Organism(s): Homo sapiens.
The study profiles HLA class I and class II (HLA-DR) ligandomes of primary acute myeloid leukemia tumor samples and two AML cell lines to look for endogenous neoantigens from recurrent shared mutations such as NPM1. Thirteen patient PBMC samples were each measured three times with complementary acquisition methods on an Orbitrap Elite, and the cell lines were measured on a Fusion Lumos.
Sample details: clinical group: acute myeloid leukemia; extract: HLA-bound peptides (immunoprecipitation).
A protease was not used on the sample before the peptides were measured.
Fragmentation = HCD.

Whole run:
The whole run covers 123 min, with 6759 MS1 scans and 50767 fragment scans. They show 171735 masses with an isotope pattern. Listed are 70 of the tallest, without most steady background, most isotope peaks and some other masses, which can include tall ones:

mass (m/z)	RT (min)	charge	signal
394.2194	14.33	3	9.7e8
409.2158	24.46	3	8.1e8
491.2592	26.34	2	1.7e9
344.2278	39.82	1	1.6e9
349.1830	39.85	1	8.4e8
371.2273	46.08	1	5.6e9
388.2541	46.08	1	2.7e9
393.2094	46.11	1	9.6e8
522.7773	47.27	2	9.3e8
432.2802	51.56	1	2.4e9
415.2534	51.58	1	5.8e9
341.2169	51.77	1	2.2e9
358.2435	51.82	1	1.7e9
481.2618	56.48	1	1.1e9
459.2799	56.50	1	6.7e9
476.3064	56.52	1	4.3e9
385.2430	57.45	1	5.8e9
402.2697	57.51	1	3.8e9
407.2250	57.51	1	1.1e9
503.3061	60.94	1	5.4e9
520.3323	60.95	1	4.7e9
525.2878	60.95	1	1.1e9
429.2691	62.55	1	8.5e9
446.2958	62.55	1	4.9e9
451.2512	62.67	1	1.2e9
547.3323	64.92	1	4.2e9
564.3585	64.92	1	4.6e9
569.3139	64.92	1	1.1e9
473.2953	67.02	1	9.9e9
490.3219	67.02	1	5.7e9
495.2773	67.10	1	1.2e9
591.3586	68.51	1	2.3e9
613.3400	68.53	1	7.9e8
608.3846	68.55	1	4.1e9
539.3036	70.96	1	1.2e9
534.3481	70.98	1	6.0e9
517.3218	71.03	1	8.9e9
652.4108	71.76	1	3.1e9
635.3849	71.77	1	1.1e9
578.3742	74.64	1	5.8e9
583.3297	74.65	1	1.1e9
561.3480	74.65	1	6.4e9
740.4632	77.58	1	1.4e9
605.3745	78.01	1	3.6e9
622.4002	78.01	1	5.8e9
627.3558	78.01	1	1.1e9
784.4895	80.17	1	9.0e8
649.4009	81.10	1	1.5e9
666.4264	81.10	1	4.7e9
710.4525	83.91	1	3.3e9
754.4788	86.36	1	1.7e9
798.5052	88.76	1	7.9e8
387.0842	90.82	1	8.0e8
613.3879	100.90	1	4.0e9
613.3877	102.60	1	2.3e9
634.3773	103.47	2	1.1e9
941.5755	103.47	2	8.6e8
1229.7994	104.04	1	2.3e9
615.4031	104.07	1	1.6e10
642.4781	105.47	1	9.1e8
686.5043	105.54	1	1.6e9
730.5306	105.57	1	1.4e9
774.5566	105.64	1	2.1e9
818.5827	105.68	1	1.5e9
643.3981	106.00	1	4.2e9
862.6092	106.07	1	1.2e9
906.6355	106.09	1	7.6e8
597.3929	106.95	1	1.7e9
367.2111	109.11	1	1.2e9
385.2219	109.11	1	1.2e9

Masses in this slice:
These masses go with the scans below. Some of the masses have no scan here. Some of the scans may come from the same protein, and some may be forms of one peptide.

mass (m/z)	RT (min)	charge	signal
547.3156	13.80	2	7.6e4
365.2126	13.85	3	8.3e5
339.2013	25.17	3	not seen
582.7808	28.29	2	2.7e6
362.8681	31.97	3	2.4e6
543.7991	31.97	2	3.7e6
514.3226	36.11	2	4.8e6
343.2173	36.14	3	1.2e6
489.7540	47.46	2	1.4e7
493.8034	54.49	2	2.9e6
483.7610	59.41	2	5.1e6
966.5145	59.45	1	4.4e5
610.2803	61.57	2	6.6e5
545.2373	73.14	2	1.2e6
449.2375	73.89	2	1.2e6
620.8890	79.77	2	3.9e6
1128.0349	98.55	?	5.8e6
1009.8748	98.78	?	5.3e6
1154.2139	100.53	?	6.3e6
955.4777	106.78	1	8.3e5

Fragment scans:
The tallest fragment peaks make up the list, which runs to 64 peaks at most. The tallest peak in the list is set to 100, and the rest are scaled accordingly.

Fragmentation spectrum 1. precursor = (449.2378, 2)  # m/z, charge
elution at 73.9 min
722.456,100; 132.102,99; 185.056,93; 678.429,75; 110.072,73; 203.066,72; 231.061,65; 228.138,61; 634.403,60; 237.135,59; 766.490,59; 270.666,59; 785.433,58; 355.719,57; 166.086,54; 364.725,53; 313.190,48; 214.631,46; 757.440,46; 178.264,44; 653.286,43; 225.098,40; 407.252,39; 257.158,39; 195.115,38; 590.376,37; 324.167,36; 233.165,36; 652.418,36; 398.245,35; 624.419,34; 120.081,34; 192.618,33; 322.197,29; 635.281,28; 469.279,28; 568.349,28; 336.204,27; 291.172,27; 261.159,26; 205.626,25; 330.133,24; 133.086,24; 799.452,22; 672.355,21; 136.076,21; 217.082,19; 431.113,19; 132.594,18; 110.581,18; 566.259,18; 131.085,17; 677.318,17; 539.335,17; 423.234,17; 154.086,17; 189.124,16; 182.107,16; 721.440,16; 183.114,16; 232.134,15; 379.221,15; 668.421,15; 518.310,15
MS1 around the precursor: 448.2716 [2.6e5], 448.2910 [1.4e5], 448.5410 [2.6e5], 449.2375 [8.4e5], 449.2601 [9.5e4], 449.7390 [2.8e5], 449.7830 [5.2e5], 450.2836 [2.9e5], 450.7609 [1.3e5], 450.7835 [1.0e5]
Potential peptides:
1. DDVVHSLL (confidence 99%)
Identified fragments: 110.072 immonium H | 132.102 y1 | 203.066 a2 | 231.061 b2 | 330.133 b3 | 469.279 y4 | 566.259 b5 | 568.349 y5 | 635.281 b6-H2O | 653.286 b6

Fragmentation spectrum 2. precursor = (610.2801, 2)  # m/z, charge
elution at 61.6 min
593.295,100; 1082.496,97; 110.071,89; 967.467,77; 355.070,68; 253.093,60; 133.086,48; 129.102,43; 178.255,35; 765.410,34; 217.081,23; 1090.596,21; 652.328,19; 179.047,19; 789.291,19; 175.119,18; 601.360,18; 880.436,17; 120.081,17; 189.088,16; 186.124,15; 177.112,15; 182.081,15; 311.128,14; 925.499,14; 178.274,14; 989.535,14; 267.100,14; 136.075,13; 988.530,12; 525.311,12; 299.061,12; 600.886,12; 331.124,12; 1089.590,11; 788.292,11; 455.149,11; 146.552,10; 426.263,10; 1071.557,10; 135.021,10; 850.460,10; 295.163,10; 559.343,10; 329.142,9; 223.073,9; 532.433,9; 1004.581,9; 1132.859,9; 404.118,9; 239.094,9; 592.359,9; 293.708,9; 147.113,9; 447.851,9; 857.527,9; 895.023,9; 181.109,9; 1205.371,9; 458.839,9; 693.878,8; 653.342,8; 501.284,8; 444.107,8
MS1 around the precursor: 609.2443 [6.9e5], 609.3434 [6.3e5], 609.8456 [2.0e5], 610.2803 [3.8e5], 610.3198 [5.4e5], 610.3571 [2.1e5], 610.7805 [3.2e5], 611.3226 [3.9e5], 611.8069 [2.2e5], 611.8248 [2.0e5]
Potential peptides:
1. HDSDLAQFMR (confidence 99%)
Identified fragments: 110.071 immonium H | 120.081 immonium F | 175.119 y1 | 253.093 b2 | 455.149 b4 | 652.328 y5 | 765.410 y6 | 880.436 y7 | 967.467 y8 | 1082.496 y9

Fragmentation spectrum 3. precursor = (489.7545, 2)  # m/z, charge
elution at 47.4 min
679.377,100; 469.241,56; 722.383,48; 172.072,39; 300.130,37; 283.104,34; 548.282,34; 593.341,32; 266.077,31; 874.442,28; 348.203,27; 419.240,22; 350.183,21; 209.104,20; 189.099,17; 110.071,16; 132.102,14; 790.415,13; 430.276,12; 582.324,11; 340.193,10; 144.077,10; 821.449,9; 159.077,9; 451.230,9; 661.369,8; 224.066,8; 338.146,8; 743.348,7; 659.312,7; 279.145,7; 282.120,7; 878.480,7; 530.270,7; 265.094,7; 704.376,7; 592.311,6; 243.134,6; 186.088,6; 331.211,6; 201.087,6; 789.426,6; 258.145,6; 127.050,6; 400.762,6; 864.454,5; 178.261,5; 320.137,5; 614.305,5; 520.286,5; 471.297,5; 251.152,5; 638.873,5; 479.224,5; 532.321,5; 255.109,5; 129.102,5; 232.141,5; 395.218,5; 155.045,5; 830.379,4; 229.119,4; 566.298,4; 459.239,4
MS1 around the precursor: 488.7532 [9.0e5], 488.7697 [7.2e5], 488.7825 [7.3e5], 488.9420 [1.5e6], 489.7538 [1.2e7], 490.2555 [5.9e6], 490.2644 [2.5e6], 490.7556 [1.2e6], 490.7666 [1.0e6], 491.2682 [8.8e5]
Potential peptides:
1. NGQPIHAEL (confidence 99%)
Identified fragments: 110.071 immonium H | 132.102 y1 | 144.077 a2 | 155.045 b2-NH3 | 172.072 b2 | 186.088 int GQ | 201.087 int AE | 209.104 int HA | 243.134 y2-H2O | 251.152 int IH | 282.120 b3-H2O | 283.104 b3-NH3 | 300.130 b3 | 320.137 int HAE-H2O | 338.146 int HAE | 340.193 y6 2+ | 348.203 int PIH | 395.218 y7-H2O 2+ | 419.240 int PIHA | 451.230 y4-H2O | 469.241 y4 | 548.282 int PIHAE | 582.324 y5 | 661.369 y6-H2O | 679.377 y6 | 789.426 y7-H2O | 790.415 y7-NH3 | 830.379 b8-NH3 | 864.454 y8

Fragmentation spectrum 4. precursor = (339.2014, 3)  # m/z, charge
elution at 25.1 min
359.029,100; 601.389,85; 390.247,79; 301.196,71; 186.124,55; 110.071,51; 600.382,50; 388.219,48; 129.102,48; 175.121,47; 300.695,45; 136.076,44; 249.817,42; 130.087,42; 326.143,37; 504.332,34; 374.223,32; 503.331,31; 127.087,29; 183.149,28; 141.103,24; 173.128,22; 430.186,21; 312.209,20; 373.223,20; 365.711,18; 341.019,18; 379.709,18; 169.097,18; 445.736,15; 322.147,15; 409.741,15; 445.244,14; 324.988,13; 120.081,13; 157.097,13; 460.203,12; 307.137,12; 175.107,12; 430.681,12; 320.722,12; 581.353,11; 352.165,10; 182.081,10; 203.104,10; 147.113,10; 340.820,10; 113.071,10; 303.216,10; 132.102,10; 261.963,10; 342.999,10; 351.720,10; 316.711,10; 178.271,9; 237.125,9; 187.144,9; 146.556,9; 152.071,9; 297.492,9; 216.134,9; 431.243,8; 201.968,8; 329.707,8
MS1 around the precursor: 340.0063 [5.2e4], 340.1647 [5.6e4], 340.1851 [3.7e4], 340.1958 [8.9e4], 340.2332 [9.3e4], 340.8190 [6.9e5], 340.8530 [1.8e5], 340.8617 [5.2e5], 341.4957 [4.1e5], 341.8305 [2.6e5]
Potential peptides:
1. NVTTPISKR (confidence 99%)
Identified fragments: 175.121 y1 | 186.124 a2 | 300.695 y5 2+ | 303.216 y2 | 373.223 y3-NH3 | 390.247 y3 | 503.331 y4 | 600.382 y5

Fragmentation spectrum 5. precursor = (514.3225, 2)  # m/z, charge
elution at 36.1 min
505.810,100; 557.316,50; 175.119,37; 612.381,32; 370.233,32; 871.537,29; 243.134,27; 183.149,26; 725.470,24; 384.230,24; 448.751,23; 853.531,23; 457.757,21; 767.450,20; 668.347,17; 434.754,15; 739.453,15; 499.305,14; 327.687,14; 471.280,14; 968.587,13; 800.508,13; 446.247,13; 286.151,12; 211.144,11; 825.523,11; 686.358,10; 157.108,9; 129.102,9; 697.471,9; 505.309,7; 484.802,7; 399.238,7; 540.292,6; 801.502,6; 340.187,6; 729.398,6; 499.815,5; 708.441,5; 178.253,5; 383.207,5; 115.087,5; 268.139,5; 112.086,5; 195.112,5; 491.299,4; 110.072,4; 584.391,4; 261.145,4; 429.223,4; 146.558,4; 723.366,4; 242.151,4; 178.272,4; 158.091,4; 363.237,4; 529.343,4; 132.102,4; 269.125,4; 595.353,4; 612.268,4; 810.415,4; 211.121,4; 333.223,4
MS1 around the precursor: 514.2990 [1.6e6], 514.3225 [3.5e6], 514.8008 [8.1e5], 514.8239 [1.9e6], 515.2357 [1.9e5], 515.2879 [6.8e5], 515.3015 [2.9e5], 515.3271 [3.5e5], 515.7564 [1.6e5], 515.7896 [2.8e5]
Potential peptides:
1. RASAIIIQR (confidence 99%)
Identified fragments: 112.086 immonium R-NH3 | 157.108 y1-H2O | 158.091 y1-NH3 | 175.119 y1 | 211.121 b2-NH3 | 286.151 y2-NH3 | 363.237 b7 2+ | 399.238 y3-NH3 | 499.305 b5 | 505.309 precursor-H2O 2+ | 505.810 precursor-NH3 2+ | 529.343 y4 | 584.391 a6 | 595.353 b6-NH3 | 612.381 b6 | 697.471 a7 | 708.441 b7-NH3 | 725.470 b7 | 800.508 y7 | 853.531 b8 | 871.537 y8

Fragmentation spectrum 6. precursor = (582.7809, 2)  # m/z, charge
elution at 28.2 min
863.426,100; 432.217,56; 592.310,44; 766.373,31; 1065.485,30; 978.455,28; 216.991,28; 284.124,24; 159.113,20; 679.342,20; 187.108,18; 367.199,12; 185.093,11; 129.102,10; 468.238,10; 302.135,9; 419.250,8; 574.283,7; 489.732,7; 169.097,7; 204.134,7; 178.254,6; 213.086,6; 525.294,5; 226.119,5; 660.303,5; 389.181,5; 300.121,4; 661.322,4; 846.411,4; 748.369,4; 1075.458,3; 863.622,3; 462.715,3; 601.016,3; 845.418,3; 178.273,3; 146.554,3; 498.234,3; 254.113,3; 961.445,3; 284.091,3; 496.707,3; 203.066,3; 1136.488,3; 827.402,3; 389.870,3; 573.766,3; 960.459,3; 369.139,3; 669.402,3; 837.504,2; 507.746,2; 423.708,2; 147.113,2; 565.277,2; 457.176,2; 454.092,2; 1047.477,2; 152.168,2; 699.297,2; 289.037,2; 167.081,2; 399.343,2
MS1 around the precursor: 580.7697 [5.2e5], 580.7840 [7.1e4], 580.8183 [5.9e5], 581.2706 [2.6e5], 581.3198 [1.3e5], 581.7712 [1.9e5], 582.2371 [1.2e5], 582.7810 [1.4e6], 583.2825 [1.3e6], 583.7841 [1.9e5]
Potential peptides:
1. VSDPSSPQYGK (confidence 99%)
Identified fragments: 129.102 y1-H2O | 147.113 y1 | 159.113 a2 | 167.081 int PS-H2O | 169.097 b2-H2O | 185.093 int PS | 187.108 b2 | 203.066 int SD | 204.134 y2 | 213.086 int DP | 226.119 int PQ | 284.124 b3-H2O | 300.121 int SDP | 302.135 b3 | 367.199 y3 | 389.181 int PQY | 423.708 y8-NH3 2+ | 432.217 y8 2+ | 489.732 y9 2+ | 592.310 y5 | 660.303 int PSSPQY | 679.342 y6 | 748.369 y7-H2O | 766.373 y7 | 845.418 y8-H2O | 863.426 y8 | 978.455 y9 | 1047.477 y10-H2O | 1065.485 y10

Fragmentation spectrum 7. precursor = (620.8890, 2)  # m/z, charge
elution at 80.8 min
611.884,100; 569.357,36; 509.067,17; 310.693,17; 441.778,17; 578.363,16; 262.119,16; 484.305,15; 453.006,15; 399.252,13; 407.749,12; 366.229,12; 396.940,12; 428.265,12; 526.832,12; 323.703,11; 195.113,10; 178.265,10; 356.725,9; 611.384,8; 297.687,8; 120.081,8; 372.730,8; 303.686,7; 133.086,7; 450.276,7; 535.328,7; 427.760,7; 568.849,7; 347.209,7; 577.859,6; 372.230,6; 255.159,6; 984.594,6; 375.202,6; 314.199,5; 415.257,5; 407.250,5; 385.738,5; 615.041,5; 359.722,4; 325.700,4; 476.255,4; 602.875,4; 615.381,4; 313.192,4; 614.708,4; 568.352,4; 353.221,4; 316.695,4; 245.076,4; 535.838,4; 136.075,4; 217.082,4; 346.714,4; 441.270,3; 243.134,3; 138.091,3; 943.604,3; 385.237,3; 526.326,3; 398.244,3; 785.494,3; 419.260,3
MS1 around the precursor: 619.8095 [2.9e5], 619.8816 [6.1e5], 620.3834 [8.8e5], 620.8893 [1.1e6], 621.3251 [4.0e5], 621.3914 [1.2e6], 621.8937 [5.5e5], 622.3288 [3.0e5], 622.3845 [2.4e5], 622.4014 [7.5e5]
Potential peptides: unassigned

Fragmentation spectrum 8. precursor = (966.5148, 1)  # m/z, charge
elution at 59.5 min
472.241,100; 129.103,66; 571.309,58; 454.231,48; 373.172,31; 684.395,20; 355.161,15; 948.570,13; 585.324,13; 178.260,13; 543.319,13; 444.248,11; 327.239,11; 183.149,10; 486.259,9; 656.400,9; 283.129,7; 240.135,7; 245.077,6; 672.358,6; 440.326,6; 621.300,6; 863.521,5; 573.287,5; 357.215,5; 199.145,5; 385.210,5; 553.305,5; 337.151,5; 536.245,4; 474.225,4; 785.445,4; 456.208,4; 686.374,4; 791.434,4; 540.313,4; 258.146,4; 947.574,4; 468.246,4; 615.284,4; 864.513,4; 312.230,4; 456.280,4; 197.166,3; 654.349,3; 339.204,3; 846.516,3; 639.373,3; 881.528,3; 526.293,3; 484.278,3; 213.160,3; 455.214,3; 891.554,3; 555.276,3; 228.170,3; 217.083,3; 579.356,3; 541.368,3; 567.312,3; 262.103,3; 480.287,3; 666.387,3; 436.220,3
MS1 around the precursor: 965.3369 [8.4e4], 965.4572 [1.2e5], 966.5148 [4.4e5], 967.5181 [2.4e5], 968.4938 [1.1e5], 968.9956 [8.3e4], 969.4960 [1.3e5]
Potential peptides:
1. DEKVVITY (confidence 99%)
Identified fragments: 199.145 int VV | 213.160 int VI | 217.083 a2 | 228.170 int KV | 240.135 int EK-H2O | 245.077 b2 | 258.146 int EK | 283.129 y2 | 312.230 int VVI | 327.239 int KVV | 339.204 int EKV-H2O | 357.215 int EKV | 373.172 b3 | 440.326 int KVVI | 444.248 a4 | 454.231 b4-H2O | 455.214 b4-NH3 | 456.280 int EKVV | 472.241 b4 | 553.305 b5-H2O | 571.309 b5 | 656.400 a6 | 666.387 b6-H2O | 684.395 b6 | 785.445 b7

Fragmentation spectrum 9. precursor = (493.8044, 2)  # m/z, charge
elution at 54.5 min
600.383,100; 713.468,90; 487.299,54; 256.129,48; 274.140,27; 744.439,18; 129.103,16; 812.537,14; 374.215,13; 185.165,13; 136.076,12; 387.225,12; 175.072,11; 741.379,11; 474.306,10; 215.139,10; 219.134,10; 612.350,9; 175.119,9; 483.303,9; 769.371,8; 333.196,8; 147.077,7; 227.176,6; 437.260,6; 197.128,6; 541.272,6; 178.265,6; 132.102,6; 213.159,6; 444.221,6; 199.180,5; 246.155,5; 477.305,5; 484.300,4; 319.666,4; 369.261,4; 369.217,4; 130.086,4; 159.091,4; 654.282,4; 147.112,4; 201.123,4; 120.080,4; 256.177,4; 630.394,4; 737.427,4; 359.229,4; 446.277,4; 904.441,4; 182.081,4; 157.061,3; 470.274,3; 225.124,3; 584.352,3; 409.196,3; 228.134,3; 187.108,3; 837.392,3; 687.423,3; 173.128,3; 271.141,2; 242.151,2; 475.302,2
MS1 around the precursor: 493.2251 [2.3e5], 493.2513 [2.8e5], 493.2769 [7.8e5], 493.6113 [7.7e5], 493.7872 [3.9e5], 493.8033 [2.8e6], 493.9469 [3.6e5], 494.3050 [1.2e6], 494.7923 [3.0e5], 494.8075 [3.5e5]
Potential peptides:
1. SSVIIIQAR (confidence 99%)
Identified fragments: 147.077 a2 | 157.061 b2-H2O | 175.072 b2 | 175.119 y1 | 185.165 int VI-CO | 187.108 int SV | 199.180 int II-CO | 213.159 int VI | 227.176 int II | 242.151 int IQ | 246.155 y2 | 256.129 b3-H2O | 274.140 b3 | 359.229 a4 | 369.217 b4-H2O | 374.215 y3 | 387.225 b4 | 470.274 y4-NH3 | 487.299 y4 | 600.383 y5 | 713.468 y6 | 812.537 y7

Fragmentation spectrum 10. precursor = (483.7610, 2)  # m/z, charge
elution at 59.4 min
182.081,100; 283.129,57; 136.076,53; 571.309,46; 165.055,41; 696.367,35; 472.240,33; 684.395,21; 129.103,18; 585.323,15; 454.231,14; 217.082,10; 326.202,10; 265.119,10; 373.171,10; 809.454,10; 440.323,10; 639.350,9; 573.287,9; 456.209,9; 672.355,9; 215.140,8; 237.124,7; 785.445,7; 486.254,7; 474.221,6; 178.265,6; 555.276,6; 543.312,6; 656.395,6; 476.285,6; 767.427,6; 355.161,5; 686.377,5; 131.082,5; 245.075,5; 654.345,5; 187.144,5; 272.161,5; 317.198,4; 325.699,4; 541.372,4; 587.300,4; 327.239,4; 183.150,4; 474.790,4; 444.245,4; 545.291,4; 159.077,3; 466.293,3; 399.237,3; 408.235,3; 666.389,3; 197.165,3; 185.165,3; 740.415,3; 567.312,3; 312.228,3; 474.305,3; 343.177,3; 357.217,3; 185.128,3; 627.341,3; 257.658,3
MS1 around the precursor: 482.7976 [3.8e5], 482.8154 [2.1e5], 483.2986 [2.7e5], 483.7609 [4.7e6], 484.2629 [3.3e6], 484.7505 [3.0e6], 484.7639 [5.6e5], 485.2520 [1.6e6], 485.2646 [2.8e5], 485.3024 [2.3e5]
The same neutral mass as scan 8, at another charge and at about the same time. Recurring here: that scan's b2, b3, b4, b5, b6, b7 and y2.
Potential peptides:
1. DEKVVITY (confidence 99%)
Identified fragments: 136.076 immonium Y | 182.081 y1 | 187.144 int IT-CO | 215.140 int IT | 217.082 a2 | 245.075 b2 | 265.119 y2-H2O | 283.129 y2 | 312.228 int VVI | 327.239 int KVV | 355.161 b3-H2O | 373.171 b3 | 440.323 int KVVI | 444.245 a4 | 454.231 b4-H2O | 472.240 b4 | 543.312 a5 | 571.309 b5 | 656.395 a6 | 666.389 b6-H2O | 684.395 b6 | 767.427 b7-H2O | 785.445 b7

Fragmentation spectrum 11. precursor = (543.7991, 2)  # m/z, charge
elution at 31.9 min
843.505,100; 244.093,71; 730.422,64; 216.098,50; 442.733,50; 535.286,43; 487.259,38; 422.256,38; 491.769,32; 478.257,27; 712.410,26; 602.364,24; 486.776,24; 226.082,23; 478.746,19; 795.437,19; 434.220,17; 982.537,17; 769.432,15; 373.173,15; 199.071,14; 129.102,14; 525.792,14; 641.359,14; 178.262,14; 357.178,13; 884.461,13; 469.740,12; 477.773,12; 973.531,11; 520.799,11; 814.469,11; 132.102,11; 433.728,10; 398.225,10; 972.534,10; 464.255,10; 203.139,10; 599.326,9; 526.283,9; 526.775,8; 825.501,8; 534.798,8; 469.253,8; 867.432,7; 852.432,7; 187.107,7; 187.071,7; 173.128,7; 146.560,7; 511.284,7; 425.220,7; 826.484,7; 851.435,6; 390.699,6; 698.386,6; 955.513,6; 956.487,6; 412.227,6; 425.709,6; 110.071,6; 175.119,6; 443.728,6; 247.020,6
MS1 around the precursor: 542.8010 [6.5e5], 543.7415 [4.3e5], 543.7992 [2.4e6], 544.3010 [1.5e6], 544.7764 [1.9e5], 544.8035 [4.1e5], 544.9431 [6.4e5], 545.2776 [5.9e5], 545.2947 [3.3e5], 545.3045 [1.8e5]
Potential peptides:
1. NELQRKDAL (confidence 98%)
Identified fragments: 132.102 y1 | 187.071 int DA | 203.139 y2 | 216.098 a2 | 226.082 b2-H2O | 244.093 b2 | 357.178 b3 | 422.256 y7 2+ | 433.728 b7-H2O 2+ | 434.220 b7-NH3 2+ | 442.733 b7 2+ | 469.253 b8-H2O 2+ | 469.740 b8-NH3 2+ | 477.773 y8-H2O 2+ | 478.257 b8 2+ | 486.776 y8 2+ | 534.798 precursor-H2O 2+ | 535.286 precursor-NH3 2+ | 602.364 y5 | 712.410 y6-H2O | 730.422 y6 | 769.432 b6 | 825.501 y7-H2O | 826.484 y7-NH3 | 843.505 y7 | 867.432 b7-NH3 | 884.461 b7

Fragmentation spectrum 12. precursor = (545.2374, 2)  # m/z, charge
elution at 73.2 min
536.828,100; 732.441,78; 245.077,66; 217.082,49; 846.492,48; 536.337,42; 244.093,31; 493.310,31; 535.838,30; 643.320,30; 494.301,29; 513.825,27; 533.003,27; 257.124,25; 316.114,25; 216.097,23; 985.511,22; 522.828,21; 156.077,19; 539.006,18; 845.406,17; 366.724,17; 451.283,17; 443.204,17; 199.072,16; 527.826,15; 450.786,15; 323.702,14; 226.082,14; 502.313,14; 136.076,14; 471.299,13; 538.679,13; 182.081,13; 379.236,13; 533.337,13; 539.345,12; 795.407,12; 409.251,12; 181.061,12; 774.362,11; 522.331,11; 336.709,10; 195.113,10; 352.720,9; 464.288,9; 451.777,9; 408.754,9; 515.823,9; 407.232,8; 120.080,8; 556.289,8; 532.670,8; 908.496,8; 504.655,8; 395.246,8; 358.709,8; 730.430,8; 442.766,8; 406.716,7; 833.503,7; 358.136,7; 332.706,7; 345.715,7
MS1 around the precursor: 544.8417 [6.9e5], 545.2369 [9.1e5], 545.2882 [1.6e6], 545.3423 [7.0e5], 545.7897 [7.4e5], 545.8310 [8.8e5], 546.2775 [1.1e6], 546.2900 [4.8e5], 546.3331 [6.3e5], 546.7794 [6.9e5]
Potential peptides:
1. DEAMSLWTH (confidence 99%)
Identified fragments: 156.077 y1 | 217.082 a2 | 245.077 b2 | 257.124 y2 | 316.114 b3 | 443.204 y3 | 556.289 y4 | 643.320 y5 | 774.362 y6 | 845.406 y7
Likely interfering peptide: NENPLRALY (2+), giving 182.081 y1 | 244.093 b2 | 358.136 b3 | 732.441 y6 | 795.407 b7 | 908.496 b8

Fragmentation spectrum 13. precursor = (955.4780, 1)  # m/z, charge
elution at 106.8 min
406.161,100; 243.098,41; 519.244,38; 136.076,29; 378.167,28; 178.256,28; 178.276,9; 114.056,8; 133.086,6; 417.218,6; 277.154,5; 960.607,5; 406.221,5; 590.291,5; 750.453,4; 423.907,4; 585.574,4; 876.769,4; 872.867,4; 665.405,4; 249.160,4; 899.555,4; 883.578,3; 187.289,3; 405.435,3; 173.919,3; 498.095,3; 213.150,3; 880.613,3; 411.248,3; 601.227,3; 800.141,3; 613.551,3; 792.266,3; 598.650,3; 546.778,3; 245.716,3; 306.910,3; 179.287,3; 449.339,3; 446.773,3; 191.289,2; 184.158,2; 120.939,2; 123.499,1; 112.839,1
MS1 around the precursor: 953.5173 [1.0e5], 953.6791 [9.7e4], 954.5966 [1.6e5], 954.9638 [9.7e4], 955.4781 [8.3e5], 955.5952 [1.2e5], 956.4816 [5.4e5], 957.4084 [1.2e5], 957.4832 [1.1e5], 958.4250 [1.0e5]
Potential peptides:
1. (+42.01)-AEYLASIF (confidence 80%)
2. (+42.01)-AEYLASLF (confidence 15%)
Identified fragments for the leading candidate: 114.056 b1 | 136.076 immonium Y | 243.098 b2 | 249.160 int YL-CO | 277.154 int YL | 378.167 a3 | 406.161 b3 | 519.244 b4 | 590.291 b5

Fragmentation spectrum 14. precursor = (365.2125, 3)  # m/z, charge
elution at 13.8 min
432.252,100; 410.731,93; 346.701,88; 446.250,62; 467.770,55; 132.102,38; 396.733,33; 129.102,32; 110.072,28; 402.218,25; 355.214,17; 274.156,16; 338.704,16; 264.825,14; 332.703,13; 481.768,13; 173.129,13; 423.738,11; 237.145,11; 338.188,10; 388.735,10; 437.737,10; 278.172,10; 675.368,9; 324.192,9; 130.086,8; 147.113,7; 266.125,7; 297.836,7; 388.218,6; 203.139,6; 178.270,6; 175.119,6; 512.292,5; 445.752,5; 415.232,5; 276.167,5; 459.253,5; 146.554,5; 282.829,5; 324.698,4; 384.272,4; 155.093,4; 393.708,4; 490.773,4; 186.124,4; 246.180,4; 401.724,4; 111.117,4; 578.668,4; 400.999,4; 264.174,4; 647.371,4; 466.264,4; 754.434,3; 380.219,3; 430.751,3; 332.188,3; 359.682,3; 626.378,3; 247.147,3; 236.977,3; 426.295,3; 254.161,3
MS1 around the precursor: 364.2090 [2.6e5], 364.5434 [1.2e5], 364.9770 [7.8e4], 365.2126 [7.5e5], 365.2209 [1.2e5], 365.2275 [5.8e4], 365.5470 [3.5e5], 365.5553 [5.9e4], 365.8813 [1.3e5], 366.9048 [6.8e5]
Potential peptides:
1. IRREHQAAL (confidence 99%)
Identified fragments: 110.072 immonium H | 132.102 y1 | 203.139 y2 | 266.125 int HQ | 278.172 b4 2+ | 338.188 b5-NH3 2+ | 346.701 b5 2+ | 401.724 b6-H2O 2+ | 402.218 b6-NH3 2+ | 410.731 b6 2+ | 426.295 b3 | 437.737 b7-NH3 2+ | 446.250 b7 2+ | 481.768 b8 2+ | 490.773 y8 2+ | 675.368 b5-NH3

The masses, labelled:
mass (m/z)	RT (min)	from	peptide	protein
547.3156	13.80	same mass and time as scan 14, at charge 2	IRREHQAAL	ASPM
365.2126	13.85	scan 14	IRREHQAAL	ASPM
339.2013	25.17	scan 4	NVTTPISKR	ASPM
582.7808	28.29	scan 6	VSDPSSPQYGK	TPP1
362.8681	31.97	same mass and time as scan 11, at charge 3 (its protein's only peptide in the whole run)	NELQRKDAL	MED28 (rests on one peptide)
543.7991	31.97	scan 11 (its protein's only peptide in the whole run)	NELQRKDAL	MED28 (rests on one peptide)
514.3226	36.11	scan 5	RASAIIIQR	ASPM
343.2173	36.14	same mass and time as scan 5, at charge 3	RASAIIIQR	ASPM
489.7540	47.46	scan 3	NGQPIHAEL	U2AF1
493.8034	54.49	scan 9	SSVIIIQAR	ASPM
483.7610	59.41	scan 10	DEKVVITY	ASPM
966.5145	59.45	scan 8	DEKVVITY	ASPM
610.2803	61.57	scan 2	HDSDLAQFMR	TPP1
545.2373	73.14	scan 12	DEAMSLWTH	JMJD1C
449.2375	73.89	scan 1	DDVVHSLL	JMJD1C
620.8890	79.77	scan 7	unlabelled	-
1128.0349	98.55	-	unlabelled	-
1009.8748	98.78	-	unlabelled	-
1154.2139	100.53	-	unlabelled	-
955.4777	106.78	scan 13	(+42.01)-AEYLASIF (I or L uncertain)	U2AF1 (or a close relative)

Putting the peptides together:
- Scans 1 and 12: 2 peptides of Probable JmjC domain-containing histone demethylation protein 2C (JMJD1C, Q15652). These scans cover residues 244-251 and 1781-1789 of its 2540 residues.
- Scans 2 and 6: 2 peptides of Tripeptidyl-peptidase 1 (TPP1, O14773). These scans cover residues 68-78 and 236-245 of its 563 residues.
- Scans 3 and 13: 2 peptides of Splicing factor U2AF 35 kDa subunit (U2AF1, Q01081). These scans cover residues 2-9 and 136-144 of its 240 residues. 1 of the peptides could also come from a close relative.
- Scans 4, 5, 8, 9, 10 and 14: 5 peptides of Abnormal spindle-like microcephaly-associated protein (ASPM, Q8IZT6). These scans cover residues 619-627, 1245-1252, 1894-1902, 2067-2075 and 2911-2919 of its 3477 residues.